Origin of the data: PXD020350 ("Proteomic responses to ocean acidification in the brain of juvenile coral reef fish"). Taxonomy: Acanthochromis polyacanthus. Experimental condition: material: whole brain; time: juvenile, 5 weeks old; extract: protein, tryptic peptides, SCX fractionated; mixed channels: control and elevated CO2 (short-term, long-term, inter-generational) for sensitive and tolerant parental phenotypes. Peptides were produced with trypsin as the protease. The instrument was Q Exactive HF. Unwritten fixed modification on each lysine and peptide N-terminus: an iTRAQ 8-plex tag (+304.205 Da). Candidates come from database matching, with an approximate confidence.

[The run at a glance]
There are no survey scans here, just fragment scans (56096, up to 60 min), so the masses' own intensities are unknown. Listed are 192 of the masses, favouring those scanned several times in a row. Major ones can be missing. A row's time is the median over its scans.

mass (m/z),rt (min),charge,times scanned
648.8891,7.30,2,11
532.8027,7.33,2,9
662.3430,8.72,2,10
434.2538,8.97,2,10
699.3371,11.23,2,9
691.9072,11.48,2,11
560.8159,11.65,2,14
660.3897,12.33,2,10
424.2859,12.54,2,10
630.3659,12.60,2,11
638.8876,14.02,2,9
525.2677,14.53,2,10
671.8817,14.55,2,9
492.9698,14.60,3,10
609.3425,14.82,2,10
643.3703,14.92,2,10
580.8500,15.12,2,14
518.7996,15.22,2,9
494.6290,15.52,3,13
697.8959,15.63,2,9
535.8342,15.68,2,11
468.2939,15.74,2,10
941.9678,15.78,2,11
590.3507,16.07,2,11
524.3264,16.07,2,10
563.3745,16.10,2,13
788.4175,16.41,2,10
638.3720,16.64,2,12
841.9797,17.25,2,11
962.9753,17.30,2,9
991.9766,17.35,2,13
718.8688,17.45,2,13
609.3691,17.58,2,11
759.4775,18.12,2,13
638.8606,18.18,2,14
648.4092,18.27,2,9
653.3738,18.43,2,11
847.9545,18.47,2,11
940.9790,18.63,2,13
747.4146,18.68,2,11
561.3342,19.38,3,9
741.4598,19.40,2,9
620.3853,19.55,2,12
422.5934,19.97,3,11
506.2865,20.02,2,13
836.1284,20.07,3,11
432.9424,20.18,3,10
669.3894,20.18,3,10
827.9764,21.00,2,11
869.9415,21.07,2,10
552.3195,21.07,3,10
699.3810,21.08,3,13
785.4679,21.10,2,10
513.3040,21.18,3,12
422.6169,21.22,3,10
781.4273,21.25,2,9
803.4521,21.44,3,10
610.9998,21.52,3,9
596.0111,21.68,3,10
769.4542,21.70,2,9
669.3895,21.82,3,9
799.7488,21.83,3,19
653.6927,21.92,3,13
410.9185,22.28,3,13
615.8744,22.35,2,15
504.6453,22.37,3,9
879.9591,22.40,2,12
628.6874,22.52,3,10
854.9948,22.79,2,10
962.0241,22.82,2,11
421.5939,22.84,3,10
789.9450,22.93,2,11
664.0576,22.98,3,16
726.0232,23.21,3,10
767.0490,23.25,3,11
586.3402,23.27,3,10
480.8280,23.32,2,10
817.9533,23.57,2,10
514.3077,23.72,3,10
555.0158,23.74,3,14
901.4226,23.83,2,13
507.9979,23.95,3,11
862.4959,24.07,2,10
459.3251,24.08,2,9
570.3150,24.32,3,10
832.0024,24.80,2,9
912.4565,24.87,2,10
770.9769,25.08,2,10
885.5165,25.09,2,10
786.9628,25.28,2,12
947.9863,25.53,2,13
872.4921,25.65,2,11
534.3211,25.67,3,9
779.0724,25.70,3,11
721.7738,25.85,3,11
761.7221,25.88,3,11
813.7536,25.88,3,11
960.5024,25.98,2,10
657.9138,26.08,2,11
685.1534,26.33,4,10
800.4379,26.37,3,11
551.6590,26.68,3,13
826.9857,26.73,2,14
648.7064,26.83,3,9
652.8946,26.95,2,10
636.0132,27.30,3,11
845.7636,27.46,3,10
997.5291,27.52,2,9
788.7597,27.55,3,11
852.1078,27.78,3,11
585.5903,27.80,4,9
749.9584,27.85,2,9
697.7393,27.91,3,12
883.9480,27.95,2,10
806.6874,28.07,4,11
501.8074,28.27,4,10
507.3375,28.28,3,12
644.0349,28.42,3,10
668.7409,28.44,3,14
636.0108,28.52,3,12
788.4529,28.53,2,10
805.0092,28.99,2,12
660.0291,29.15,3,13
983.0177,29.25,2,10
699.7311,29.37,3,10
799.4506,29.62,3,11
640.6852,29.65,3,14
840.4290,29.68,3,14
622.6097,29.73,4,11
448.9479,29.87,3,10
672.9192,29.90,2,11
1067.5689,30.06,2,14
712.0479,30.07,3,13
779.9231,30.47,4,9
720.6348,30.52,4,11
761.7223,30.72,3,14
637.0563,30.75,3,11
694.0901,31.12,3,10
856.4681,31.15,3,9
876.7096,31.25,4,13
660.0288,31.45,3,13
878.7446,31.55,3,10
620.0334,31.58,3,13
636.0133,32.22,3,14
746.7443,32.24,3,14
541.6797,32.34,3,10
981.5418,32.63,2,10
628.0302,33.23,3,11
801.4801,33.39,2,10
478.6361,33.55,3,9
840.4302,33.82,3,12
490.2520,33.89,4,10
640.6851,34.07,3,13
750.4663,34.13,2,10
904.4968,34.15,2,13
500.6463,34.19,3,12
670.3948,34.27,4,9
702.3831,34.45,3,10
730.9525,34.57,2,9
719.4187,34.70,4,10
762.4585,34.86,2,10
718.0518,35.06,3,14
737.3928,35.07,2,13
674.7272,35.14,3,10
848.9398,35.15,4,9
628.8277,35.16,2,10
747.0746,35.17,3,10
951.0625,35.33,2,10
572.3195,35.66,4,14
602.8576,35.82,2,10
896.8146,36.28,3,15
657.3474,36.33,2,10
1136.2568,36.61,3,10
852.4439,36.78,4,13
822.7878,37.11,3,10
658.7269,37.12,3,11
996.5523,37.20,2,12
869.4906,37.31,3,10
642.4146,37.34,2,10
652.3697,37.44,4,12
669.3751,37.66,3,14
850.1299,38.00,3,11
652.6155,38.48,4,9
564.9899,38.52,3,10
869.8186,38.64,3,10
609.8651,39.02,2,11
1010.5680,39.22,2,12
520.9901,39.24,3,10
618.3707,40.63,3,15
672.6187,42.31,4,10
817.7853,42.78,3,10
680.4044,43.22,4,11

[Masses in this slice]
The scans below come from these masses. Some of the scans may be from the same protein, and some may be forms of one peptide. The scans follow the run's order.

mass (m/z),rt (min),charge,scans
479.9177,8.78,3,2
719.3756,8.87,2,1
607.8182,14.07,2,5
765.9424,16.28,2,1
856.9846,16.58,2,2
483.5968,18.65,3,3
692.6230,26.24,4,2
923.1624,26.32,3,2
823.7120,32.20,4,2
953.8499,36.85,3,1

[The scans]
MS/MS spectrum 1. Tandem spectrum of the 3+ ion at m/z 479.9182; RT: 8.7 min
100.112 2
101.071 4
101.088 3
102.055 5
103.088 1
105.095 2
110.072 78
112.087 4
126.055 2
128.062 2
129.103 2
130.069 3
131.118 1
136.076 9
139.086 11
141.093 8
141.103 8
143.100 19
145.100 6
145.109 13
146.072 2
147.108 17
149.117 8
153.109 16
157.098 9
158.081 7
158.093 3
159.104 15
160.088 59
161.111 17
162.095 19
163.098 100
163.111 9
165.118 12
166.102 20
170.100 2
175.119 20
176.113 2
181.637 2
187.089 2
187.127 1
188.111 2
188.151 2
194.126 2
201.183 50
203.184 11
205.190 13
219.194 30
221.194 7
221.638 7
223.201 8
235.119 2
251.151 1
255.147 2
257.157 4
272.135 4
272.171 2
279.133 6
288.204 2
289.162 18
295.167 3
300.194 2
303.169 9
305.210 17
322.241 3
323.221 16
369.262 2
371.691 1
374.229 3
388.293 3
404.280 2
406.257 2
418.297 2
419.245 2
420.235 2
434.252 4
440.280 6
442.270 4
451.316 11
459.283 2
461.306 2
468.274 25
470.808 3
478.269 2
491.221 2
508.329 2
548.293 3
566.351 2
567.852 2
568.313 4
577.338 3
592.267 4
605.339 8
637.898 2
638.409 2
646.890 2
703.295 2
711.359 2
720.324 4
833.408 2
Peak labels: y1 +R (175.119), y2 +N (289.162), y4 +SD (491.221), y5 +T (592.267), y6 +Q (720.324), y7 +L (833.408), b1 +Y (468.274), b2 +H (605.339), b2++ (303.169), y1-NH3 (158.093), y2-NH3 (272.135), y6-NH3 (703.295), a1 (440.280), a2 (577.338), imm(Q) (101.071), imm(H) (110.072), imm(R-NH3) (112.087), imm(Y) (136.076), cleaved tag (305.210)
Possible sequences:
1) YHLQTSDNR (prob. 99%)

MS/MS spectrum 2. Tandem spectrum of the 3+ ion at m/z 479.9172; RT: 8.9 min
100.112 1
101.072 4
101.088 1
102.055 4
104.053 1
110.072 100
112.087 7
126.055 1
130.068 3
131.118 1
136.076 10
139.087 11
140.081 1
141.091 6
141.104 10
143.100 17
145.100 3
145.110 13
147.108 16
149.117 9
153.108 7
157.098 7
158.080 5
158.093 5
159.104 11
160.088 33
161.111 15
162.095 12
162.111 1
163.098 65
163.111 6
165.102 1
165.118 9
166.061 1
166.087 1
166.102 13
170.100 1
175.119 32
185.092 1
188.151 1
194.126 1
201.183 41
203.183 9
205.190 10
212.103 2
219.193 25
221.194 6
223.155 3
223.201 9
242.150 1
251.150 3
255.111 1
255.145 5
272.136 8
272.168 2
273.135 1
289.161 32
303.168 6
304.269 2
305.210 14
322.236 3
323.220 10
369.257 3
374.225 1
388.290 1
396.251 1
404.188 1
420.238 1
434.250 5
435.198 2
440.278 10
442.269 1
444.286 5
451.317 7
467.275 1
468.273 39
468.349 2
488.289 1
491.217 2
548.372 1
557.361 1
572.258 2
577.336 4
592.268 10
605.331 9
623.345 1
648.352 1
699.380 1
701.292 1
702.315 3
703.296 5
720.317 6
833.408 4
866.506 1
The same precursor as scan 1 and at about the same time. The peaks in common include scan 1's b2, b2++, y1, y2, y4, y5, y6 and y7.
Peak labels: y1 +R (175.119), y2 +N (289.161), y3 +D (404.188), y4 +S (491.217), y5 +T (592.268), y6 +Q (720.317), y7 +L (833.408), b1 +Y (468.273), b2 +H (605.331), b2++ (303.168), y1-NH3 (158.093), y2-NH3 (272.136), y6-H2O (702.315), y6-NH3 (703.296), a1 (440.278), a2 (577.336), imm(Q) (101.072), imm(H) (110.072), imm(R-NH3) (112.087), imm(Y) (136.076), cleaved tag (305.210)
Possible sequences:
1) YHLQTSDNR (prob. 99%)

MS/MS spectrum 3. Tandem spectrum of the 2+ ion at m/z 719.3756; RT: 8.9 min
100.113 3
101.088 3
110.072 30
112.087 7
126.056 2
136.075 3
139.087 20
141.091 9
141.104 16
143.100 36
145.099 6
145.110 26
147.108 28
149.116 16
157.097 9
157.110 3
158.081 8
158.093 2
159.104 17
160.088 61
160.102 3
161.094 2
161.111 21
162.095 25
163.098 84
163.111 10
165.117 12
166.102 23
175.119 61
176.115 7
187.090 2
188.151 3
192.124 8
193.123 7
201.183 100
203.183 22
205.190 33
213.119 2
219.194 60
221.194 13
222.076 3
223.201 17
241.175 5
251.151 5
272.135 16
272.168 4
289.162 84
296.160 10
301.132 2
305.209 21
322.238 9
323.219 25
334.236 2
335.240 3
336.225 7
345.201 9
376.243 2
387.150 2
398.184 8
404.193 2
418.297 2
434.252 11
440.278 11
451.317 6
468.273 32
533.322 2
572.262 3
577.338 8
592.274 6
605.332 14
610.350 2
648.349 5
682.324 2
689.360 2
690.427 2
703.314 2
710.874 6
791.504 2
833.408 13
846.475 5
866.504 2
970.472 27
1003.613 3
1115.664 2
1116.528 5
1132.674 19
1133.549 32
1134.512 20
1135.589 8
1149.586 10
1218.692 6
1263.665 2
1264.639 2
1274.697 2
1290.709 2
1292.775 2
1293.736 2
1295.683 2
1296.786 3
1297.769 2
The same neutral mass as scan 1, in a different charge state and at about the same time. The peaks in common include scan 1's b1, b2, y1, y2, y5 and y7.
Peak labels: y1 +R (175.119), y2 +N (289.162), y3 +D (404.193), y5 +TS (592.274), y7 +LQ (833.408), y8 +H (970.472), b1 +Y (468.273), b2 +H (605.332), b4 +LQ (846.475), b7 +TSD (1149.586), y1-H2O (157.110), y1-NH3 (158.093), y2-NH3 (272.135), a1 (440.278), a2 (577.338), a3 (690.427), imm(H) (110.072), imm(R-NH3) (112.087), imm(Y) (136.075)
Possible sequences:
1) YHLQTSDNR (prob. 99%)

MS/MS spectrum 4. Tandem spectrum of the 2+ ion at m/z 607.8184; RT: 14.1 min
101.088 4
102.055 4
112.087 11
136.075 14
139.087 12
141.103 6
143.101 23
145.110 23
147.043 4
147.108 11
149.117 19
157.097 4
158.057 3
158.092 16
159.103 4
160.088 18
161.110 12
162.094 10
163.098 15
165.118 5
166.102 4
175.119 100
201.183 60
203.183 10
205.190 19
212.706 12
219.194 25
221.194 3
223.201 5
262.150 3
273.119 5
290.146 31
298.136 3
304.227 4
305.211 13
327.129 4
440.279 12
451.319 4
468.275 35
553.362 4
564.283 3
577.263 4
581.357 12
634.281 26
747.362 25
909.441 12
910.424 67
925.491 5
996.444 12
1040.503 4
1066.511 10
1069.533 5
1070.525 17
Peak labels: y1 +R (175.119), y2 +D (290.146), y5 +GTE (577.263), y6 +G (634.281), y7 +L (747.362), b1 +Y (468.275), b2 +L (581.357), b6 (925.491), b7 +D (1040.503), y1-NH3 (158.092), y2-NH3 (273.119), a1 (440.279), a2 (553.362), imm(E) (102.055), imm(R-NH3) (112.087), imm(Y) (136.075), cleaved tag (305.211)
Possible sequences:
1) YLGGTEDR (prob. 99%)

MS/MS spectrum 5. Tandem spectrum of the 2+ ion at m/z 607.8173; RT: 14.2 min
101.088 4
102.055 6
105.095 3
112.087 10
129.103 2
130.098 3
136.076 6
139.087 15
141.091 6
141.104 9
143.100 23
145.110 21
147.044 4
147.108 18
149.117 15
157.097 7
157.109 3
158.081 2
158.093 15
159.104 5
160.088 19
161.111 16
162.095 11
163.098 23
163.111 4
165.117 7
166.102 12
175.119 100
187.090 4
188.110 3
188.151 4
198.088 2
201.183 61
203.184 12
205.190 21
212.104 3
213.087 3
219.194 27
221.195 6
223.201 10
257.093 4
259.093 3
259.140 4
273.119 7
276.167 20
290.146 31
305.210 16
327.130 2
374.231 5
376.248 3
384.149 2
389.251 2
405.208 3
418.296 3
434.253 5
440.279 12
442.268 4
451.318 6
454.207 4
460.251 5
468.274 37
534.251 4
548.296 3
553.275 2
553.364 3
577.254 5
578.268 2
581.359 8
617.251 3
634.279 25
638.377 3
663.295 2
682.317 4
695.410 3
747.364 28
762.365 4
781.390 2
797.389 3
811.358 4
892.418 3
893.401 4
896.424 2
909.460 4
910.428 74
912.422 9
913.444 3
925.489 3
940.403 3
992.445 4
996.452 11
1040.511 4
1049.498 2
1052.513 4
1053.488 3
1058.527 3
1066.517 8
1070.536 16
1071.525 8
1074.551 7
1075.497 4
Same precursor as scan 4 and at about the same time. Recurring here: scan 4's b2, b6, b7, y1, y2, y5, y6 and y7.
Peak labels: y1 +R (175.119), y2 +D (290.146), y5 +GTE (577.254), y6 +G (634.279), y7 +L (747.364), b1 +Y (468.274), b2 +L (581.359), b3 +G (638.377), b4 +G (695.410), b6 +TE (925.489), b7 +D (1040.511), y1-H2O (157.109), y1-NH3 (158.093), y2-NH3 (273.119), y6-NH3 (617.251), a1 (440.279), a2 (553.364), imm(E) (102.055), imm(R-NH3) (112.087), imm(Y) (136.076), cleaved tag (305.210)
Possible sequences:
1) YLGGTEDR (prob. 99%)

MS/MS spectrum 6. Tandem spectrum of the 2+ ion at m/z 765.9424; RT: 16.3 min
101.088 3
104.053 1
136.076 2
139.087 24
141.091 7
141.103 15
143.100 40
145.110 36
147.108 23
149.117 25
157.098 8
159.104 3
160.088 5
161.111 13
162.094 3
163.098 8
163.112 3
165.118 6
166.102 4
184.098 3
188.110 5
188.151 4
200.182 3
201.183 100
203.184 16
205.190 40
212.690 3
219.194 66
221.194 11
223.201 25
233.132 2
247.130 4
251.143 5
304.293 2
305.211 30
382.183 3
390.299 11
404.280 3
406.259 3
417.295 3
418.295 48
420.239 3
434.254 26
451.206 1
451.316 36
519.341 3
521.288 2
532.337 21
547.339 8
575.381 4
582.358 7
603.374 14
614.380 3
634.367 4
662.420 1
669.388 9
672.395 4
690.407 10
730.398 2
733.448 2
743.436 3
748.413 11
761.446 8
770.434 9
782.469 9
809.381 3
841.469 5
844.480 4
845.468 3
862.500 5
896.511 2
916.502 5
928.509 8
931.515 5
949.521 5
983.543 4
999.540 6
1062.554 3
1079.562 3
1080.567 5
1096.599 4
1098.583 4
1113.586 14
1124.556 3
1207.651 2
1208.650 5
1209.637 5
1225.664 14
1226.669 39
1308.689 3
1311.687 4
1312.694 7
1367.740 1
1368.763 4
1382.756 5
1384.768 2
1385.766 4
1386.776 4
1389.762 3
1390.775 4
Peak labels: y1 +K (451.316), y2 +M (582.358), y3 +S (669.388), y4 +T (770.434), y5 +A (841.469), y6 +S (928.509), y7 +A (999.540), y8 +N (1113.586), b1 +I (418.295), b2 +N (532.337), b3 +A (603.374), b4 +S (690.407), b5 +A (761.446), b6 +T (862.500), b7 +S (949.521), b8 +M (1080.567), b4-H2O (672.395), b5-H2O (743.436), b6-H2O (844.480), b6-NH3 (845.468), b7-H2O (931.515), b8-H2O (1062.554), a1 (390.299), a3 (575.381), a5 (733.448), imm(M) (104.053), cleaved tag (305.211)
Possible sequences:
1) INASATSMK (prob. 99%)
Likely interfering peptide: EISNPAYK, 2+, precursor 765.44. Ions: b2 (547.339), y2 (614.380), b3 (634.367), b4 (748.413), y4 (782.469), y5 (896.511), b6 (916.502), y6 (983.543), b7 (1079.562)

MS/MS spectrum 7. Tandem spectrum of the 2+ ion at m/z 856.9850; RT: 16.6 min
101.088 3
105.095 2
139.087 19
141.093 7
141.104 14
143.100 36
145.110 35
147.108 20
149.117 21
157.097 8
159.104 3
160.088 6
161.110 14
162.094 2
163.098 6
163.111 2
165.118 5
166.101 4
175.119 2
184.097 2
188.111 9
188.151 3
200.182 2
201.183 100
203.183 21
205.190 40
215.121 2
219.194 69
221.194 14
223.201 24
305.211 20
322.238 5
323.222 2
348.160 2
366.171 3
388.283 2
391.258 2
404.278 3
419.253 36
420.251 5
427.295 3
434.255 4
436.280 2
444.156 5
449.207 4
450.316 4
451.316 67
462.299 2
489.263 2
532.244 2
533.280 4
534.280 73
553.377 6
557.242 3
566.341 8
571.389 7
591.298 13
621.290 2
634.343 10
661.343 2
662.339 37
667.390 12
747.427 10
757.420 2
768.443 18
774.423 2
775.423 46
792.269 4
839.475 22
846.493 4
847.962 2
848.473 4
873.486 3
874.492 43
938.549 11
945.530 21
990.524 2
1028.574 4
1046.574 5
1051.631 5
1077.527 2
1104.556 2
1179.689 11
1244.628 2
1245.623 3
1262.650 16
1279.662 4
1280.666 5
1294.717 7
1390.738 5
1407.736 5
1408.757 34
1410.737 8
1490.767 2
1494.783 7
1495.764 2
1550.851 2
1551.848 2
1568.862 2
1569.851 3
Peak labels: y1 +K (451.316), y2 +D (566.341), y3 +T (667.390), y4 +T (768.443), y5 +A (839.475), y6 +V (938.549), y7 +L (1051.631), y9 +GA (1179.689), y10 +D (1294.717), b1 +N (419.253), b2 +D (534.280), b3 +G (591.298), b4 +A (662.339), b5 +L (775.423), b6 +V (874.492), b7 +A (945.530), b8 +T (1046.574), b10 +TD (1262.650), b5-H2O (757.420), b8-H2O (1028.574), b10-H2O (1244.628), b10-NH3 (1245.623), a1 (391.258), a4 (634.343), a5 (747.427), a6 (846.493), p-NH3++ (848.473), cleaved tag (305.211)
Possible sequences:
1) NDGALVATTDK (prob. 99%)

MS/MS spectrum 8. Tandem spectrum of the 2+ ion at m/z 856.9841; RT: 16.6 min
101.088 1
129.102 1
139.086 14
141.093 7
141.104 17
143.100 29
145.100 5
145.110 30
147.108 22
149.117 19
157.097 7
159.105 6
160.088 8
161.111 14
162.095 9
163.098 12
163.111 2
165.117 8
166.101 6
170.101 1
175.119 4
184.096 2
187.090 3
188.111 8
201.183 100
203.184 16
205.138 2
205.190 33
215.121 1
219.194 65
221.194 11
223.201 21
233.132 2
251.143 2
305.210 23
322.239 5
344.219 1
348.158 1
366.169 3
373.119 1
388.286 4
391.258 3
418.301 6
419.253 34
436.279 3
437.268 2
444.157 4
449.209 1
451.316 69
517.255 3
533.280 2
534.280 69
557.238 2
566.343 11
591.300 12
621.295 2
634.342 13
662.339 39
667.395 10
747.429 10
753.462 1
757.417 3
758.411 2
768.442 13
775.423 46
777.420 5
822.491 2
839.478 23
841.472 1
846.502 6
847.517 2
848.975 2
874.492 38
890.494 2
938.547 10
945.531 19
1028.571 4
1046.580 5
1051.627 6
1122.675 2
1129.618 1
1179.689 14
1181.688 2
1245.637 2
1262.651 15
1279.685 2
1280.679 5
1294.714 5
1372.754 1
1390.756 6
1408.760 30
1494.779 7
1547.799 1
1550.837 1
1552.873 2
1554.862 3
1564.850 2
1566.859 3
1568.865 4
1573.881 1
The same precursor as scan 7 and at about the same time. Recurring here: scan 7's y2, y3, y4, y5, y6, y7, y9 and y10.
Peak labels: y1 +K (451.316), y2 +D (566.343), y3 +T (667.395), y4 +T (768.442), y5 +A (839.478), y6 +V (938.547), y7 +L (1051.627), y8 +A (1122.675), y9 +G (1179.689), y10 +D (1294.714), b1 +N (419.253), b2 +D (534.280), b3 +G (591.300), b4 +A (662.339), b5 +L (775.423), b6 +V (874.492), b7 +A (945.531), b8 +T (1046.580), b10 +TD (1262.651), b2-NH3 (517.255), b5-H2O (757.417), b8-H2O (1028.571), b9-H2O (1129.618), b10-NH3 (1245.637), a1 (391.258), a4 (634.342), a5 (747.429), a6 (846.502), cleaved tag (305.210)
Possible sequences:
1) NDGALVATTDK (prob. 99%)

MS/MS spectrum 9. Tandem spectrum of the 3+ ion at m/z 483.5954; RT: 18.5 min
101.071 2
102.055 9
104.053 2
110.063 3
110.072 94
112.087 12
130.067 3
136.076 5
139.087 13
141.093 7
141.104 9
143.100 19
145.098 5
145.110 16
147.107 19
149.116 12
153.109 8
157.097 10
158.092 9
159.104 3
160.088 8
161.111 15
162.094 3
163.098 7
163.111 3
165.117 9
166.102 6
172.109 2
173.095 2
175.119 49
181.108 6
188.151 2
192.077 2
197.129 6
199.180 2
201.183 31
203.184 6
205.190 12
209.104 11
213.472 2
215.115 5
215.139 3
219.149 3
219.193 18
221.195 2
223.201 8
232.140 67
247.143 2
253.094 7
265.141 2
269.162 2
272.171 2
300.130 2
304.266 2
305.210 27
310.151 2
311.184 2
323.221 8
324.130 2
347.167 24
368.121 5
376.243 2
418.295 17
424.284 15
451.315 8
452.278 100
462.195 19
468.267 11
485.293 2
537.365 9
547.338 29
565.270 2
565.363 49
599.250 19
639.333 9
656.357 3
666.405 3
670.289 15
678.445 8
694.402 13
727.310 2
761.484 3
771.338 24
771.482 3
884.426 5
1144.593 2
Peak labels: y1 +R (175.119), y2 +G (232.140), y3 +D (347.167), y4 +D (462.195), y5 +H (599.250), y5++ (300.130), y6 +A (670.289), y7 +T (771.338), y8 +I (884.426), b1 +F (452.278), b2 +I (565.363), b3 +I (678.445), y1-NH3 (158.092), y2-NH3 (215.115), b4-H2O (761.484), b6-H2O++ (485.293), a1 (424.284), a2 (537.365), internal AH-CO (181.108), internal IT-H2O (197.129), internal AH (209.104), internal IT (215.139), internal HD (253.094), internal TAH (310.151), internal AHD (324.130), internal HDD (368.121), imm(H) (110.072), imm(R-NH3) (112.087), cleaved tag (305.210)
Possible sequences:
1) FIITAHDDGR (prob. 99%)

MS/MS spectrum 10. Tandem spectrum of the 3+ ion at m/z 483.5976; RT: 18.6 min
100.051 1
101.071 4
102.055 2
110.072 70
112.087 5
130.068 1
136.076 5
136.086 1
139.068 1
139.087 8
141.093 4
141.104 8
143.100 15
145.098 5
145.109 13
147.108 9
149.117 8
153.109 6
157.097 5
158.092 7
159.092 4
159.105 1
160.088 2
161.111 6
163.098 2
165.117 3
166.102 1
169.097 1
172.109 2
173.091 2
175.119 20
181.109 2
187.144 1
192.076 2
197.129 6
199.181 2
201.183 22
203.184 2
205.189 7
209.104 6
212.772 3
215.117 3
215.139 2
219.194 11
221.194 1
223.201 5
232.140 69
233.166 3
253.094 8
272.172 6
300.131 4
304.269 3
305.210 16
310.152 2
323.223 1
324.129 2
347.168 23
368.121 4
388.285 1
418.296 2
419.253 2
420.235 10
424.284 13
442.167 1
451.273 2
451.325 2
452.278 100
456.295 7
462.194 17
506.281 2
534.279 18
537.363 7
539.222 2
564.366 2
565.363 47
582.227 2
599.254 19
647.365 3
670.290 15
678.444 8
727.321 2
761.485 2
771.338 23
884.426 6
The same precursor as scan 9 and at about the same time. Shared peaks include that scan's y2, y3, y4, y5, y5++, y6, y7 and y8.
Peak labels: y1 +R (175.119), y2 +G (232.140), y3 +D (347.168), y4 +D (462.194), y5 +H (599.254), y5++ (300.131), y6 +A (670.290), y7 +T (771.338), y8 +I (884.426), b1 +F (452.278), b2 +I (565.363), b3 +I (678.444), y1-NH3 (158.092), y5-NH3 (582.227), b4-H2O (761.485), a1 (424.284), internal TA-CO (145.098), internal TA (173.091), internal AH-CO (181.109), internal IT-CO (187.144), internal IT-H2O (197.129), internal AH (209.104), internal IT (215.139), internal HD (253.094), internal TAH (310.152), internal AHD (324.129), internal HDD (368.121), imm(H) (110.072), imm(R-NH3) (112.087)
Possible sequences:
1) FIITAHDDGR (prob. 99%)

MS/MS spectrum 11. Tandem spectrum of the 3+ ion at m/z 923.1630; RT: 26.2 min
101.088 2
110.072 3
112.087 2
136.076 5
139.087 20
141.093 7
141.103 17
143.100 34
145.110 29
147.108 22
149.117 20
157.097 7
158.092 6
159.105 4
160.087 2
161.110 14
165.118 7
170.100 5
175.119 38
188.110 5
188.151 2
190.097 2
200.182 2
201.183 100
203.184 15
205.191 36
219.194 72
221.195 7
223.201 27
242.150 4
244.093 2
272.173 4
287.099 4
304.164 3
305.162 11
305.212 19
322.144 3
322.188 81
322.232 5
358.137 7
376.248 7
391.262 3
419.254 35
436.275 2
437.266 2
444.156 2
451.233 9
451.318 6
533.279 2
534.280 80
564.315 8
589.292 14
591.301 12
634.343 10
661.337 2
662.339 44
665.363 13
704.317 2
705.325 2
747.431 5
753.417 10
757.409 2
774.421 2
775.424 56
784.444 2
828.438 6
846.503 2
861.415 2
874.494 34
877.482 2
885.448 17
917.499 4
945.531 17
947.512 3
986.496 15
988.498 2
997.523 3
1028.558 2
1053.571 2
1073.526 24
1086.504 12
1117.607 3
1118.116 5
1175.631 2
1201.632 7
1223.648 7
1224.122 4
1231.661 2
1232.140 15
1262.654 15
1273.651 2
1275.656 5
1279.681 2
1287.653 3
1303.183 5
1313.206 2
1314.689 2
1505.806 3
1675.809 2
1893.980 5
Compared with scan 7, this peptide measures about 1054.51 Da heavier. The peaks in common include scan 7's b1, b2, b3, b4, b5, b6, b7 and b10. Shifted by that mass: scan 7's y5 to 1893.980 (y14 here).
Peak labels: y1 +R (175.119), y2 +F (322.188), y3 +E (451.233), y4 +L (564.315), y5 +T (665.363), y7 +GY (885.448), y8 +T (986.496), y9 +S (1073.526), y10++ +K (753.417), y14 (1893.980), y16++ +LV (1053.571), y18++ +GA (1117.607), b1 +N (419.254), b2 +D (534.280), b3 +G (591.301), b4 +A (662.339), b5 +L (775.424), b6 +V (874.494), b7 +A (945.531), b10 +TTD (1262.654), b18++ (1223.648), y1-NH3 (158.092), y2-NH3 (305.162), b5-H2O (757.409), b8-H2O (1028.558), a1 (391.262), a4 (634.343), a5 (747.431), a6 (846.503), p-NH3+++ (917.499), internal GAL (242.150), internal DGA (244.093), imm(R-NH3) (112.087), imm(Y) (136.076), cleaved tag (305.212), y18++ isotope (1118.116)
Possible sequences:
1) NDGALVATTDKSTGYTLEFR (prob. 99%)

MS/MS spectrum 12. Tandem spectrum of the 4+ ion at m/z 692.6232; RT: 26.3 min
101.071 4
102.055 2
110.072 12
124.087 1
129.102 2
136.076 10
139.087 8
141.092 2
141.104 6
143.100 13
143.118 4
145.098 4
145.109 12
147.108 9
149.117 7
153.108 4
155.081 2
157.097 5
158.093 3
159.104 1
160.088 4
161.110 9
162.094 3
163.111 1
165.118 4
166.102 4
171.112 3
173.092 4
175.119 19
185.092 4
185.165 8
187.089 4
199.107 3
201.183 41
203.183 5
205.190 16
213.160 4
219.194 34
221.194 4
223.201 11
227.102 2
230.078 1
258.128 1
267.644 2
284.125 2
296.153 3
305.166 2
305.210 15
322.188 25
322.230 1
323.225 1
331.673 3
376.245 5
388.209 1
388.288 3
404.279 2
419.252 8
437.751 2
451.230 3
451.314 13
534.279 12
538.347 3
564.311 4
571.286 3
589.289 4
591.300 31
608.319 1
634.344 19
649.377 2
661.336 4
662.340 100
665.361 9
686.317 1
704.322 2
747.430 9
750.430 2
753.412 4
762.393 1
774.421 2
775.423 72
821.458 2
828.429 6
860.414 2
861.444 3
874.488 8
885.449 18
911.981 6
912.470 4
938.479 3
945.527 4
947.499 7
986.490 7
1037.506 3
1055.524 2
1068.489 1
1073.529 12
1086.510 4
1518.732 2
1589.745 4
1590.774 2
Same neutral mass as scan 11, in a different charge state and at about the same time. The peaks in common include that scan's y2, y3, y4, y5, y7, y8, y9 and y10++.
Peak labels: y1 +R (175.119), y2 +F (322.188), y3 +E (451.230), y4 +L (564.311), y5 +T (665.361), y6 +Y (828.429), y7 +G (885.449), y8 +T (986.490), y9 +S (1073.529), y10++ +K (753.412), y12++ +TD (861.444), y13++ +T (911.981), y13+++ (608.319), y14++ +A (947.499), b1 +N (419.252), b2 +D (534.279), b3 +G (591.300), b4 +A (662.340), b5 +L (775.423), b6 +V (874.488), b7 +A (945.527), y1-NH3 (158.093), y2-NH3 (305.166), y9-H2O (1055.524), y14-H2O++ (938.479), a4 (634.344), a5 (747.430), internal VA-CO (143.118), internal AT-CO (145.098), internal AT-H2O (155.081), internal VA (171.112), internal AT (173.092), internal LV-CO (185.165), internal LV (213.160), internal TDK (649.377), internal TTDK (750.430), imm(E) (102.055), imm(Y) (136.076), cleaved tag (305.210)
Possible sequences:
1) NDGALVATTDKSTGYTLEFR (prob. 99%)

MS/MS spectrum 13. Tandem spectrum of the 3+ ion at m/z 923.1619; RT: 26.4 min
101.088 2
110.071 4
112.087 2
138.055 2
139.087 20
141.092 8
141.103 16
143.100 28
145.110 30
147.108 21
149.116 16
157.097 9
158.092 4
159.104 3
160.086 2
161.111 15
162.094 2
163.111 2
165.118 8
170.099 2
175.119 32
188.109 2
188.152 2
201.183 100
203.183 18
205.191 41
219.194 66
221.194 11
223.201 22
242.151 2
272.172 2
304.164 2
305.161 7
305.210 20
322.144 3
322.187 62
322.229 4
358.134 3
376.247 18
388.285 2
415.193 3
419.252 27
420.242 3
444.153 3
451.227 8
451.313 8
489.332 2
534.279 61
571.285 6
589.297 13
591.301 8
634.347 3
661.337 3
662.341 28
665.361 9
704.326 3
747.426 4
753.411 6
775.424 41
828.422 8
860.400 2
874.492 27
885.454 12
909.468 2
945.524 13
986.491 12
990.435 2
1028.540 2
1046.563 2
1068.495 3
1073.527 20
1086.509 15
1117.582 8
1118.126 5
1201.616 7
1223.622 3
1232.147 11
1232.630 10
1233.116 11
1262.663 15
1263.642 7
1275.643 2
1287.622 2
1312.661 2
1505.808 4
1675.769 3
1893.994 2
The same neutral mass as scan 12, in a different charge state and at about the same time. The peaks in common include scan 12's y2, y3, y5, y6, y7, y8, y9 and y10++.
Peak labels: y1 +R (175.119), y2 +F (322.187), y3 +E (451.227), y5 +TL (665.361), y6 +Y (828.422), y7 +G (885.454), y8 +T (986.491), y9 +S (1073.527), y10 +K (1505.808), y10++ (753.411), y14 (1893.994), y18++ (1117.582), b1 +N (419.252), b2 +D (534.279), b3 +G (591.301), b4 +A (662.341), b5 +L (775.424), b6 +V (874.492), b7 +A (945.524), b8 +T (1046.563), b10 +TD (1262.663), y1-NH3 (158.092), y2-NH3 (305.161), a4 (634.347), a5 (747.426), internal GAL (242.151), imm(R-NH3) (112.087), cleaved tag (305.210)
Possible sequences:
1) NDGALVATTDKSTGYTLEFR (prob. 99%)

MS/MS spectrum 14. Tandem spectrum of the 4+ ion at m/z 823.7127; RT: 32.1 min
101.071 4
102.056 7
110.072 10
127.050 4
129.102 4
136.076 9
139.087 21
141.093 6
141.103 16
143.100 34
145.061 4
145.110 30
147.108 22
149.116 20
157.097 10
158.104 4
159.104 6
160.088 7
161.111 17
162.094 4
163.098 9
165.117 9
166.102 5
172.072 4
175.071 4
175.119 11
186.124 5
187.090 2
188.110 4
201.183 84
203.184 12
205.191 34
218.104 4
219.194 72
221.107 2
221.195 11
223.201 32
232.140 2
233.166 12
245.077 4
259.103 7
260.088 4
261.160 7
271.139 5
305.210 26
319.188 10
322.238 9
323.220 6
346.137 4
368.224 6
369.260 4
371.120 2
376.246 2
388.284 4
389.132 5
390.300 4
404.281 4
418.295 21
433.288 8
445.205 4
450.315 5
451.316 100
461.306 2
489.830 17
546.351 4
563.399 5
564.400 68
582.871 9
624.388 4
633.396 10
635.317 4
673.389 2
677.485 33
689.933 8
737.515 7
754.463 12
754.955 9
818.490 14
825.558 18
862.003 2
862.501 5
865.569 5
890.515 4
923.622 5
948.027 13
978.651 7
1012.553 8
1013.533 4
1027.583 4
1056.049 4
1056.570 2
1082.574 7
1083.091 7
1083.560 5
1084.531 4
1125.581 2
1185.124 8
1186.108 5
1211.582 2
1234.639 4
Peak labels: y1 +K (451.316), y2 +L (564.400), y3 +L (677.485), y5 +VF (923.622), b1 +K (737.515), b1++ (369.260), b2 +Q (865.569), b2++ (433.288), b3 +I (978.651), b3++ (489.830), b4++ +W (582.871), b5++ +T (633.396), b6++ +L (689.933), b7++ +E (754.463), b8++ +Q (818.490), b9++ +S (862.003), b10++ +G (890.515), b11++ +D (948.027), b12++ +E (1012.553), b13++ +S (1056.049), b16++ +SGN (1185.124), b17++ +V (1234.639), b5-H2O++ (624.388), internal SGN (259.103), internal SGD (260.088), internal GNV (271.139), internal SSGN (346.137), internal SGDE (389.132), imm(Q) (101.071), imm(E) (102.056), cleaved tag (305.210)
Possible sequences:
1) KQIWTLEQSGDESSGNVFLLK (prob. 99%)

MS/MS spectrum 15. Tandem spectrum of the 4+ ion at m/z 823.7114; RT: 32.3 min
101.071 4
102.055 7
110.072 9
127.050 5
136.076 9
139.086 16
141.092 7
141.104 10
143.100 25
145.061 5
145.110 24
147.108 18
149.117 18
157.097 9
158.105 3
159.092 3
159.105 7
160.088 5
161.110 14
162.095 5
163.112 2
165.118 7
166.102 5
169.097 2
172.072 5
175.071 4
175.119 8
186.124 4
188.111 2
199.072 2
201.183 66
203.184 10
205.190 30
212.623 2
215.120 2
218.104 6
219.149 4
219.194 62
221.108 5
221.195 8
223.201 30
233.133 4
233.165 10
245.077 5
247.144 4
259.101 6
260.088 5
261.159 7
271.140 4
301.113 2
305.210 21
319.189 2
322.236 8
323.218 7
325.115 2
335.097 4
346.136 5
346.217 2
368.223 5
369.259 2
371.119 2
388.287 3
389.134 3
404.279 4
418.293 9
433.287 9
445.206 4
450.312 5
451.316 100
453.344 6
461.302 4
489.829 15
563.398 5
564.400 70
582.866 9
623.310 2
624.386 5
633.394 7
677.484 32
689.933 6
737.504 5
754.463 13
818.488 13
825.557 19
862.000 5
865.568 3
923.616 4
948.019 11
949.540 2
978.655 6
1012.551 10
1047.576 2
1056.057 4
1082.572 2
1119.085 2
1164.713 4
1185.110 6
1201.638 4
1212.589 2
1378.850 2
Same precursor as scan 14 and at about the same time. Shared peaks include that scan's b11++, b12++, b13++, b16++, y1, y2, y3 and y5.
Peak labels: y1 +K (451.316), y2 +L (564.400), y3 +L (677.484), y5 +VF (923.616), b1 +K (737.504), b1++ (369.259), b2 +Q (865.568), b2++ (433.287), b3 +I (978.655), b3++ (489.829), b4 +W (1164.713), b4++ (582.866), b5++ +T (633.394), b6 +L (1378.850), b6++ (689.933), b7++ +E (754.463), b8++ +Q (818.488), b9++ +S (862.000), b11++ +GD (948.019), b12++ +E (1012.551), b13++ +S (1056.057), b16++ +SGN (1185.110), b5-H2O++ (624.386), b15-H2O++ (1119.085), internal SGN (259.101), internal SGD (260.088), internal GNV (271.140), internal SSGN (346.136), imm(Q) (101.071), imm(E) (102.055), imm(W) (159.092), cleaved tag (305.210)
Possible sequences:
1) KQIWTLEQSGDESSGNVFLLK (prob. 99%)

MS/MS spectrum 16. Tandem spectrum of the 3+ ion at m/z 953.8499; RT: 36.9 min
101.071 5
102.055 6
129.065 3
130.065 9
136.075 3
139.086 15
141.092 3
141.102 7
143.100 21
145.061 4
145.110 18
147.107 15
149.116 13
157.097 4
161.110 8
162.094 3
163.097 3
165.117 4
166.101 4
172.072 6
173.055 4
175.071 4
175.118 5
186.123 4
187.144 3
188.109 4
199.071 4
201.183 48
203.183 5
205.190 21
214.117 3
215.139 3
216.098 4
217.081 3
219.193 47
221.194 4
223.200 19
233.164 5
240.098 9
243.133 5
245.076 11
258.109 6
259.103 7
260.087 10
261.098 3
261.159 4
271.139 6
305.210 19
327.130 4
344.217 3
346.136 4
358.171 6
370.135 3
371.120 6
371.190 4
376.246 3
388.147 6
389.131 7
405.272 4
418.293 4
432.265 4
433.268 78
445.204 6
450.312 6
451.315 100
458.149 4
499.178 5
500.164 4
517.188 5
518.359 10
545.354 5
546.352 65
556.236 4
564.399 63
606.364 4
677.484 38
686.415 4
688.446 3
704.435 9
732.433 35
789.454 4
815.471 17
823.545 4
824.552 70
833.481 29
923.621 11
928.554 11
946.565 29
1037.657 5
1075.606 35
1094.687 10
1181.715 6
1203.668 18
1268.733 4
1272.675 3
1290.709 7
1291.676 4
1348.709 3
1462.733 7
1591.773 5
Against scan 15, this peptide measures about 432.29 Da lighter. The peaks in common include that scan's y1, y2, y3 and y5. Moved by the same mass: scan 15's b2 to 433.268 (b1 here), b4 to 732.433 (b3 here), b6 to 946.565 (b5 here).
Peak labels: y1 +K (451.315), y2 +L (564.399), y3 +L (677.484), y4 +F (824.552), y5 +V (923.621), y6 +N (1037.657), y7 +G (1094.687), y8 +S (1181.715), y9 +S (1268.733), b1 +Q (433.268), b2 +I (546.352), b3 +W (732.433), b4 +T (833.481), b5 +L (946.565), b6 +E (1075.606), b7 +Q (1203.668), b8 +S (1290.709), b10 +GD (1462.733), b11 +E (1591.773), b4-H2O (815.471), b5-H2O (928.554), b8-H2O (1272.675), a1 (405.272), a2 (518.359), a3 (704.435), internal SG (145.061), internal GN (172.072), internal GD (173.055), internal SS (175.071), internal NV-CO (186.123), internal TL-CO (187.144), internal ES-H2O (199.071), internal NV (214.117), internal TL (215.139), internal QS (216.098), internal ES (217.081), internal FL-CO (233.164), internal EQ-H2O (240.098), internal LE (243.133), internal DE (245.076), internal EQ (258.109), internal SGN (259.103), internal SGD (260.087), internal FL (261.159), internal GNV (271.139), internal SSGN (346.136), internal SGNV (358.171), internal LEQ (371.190), internal QSGD (388.147), internal SGDE (389.131), imm(Q) (101.071), imm(E) (102.055), cleaved tag (305.210)
Possible sequences:
1) QIWTLEQSGDESSGNVFLLK (prob. 99%)

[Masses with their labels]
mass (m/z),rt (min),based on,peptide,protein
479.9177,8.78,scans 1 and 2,YHLQTSDNR,Fascin (A0A3Q1G616)
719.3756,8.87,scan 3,YHLQTSDNR,Fascin (A0A3Q1G616)
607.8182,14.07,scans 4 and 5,YLGGTEDR,Fascin (A0A3Q1G616)
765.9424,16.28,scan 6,INASATSMK,Fascin (A0A3Q1G616)
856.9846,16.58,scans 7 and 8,NDGALVATTDK,Fascin (A0A3Q1G616)
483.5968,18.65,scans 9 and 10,FIITAHDDGR,Fascin (A0A3Q1G616)
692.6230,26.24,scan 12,NDGALVATTDKSTGYTLEFR,Fascin (A0A3Q1G616)
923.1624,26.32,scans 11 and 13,NDGALVATTDKSTGYTLEFR,Fascin (A0A3Q1G616)
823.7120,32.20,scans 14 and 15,KQIWTLEQSGDESSGNVFLLK,Fascin (A0A3Q1G616)
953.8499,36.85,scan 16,QIWTLEQSGDESSGNVFLLK,Fascin (A0A3Q1G616)

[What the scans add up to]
- Scans 1, 2, 3, 4, 5, 6, 7, 8, 9, 10, 11, 12, 13, 14, 15 and 16: 8 peptides of Fascin (A0A3Q1G616). These scans cover residues 37-45, 47-67, 95-104, 115-122, 189-197 and 201-220 of its 498 residues.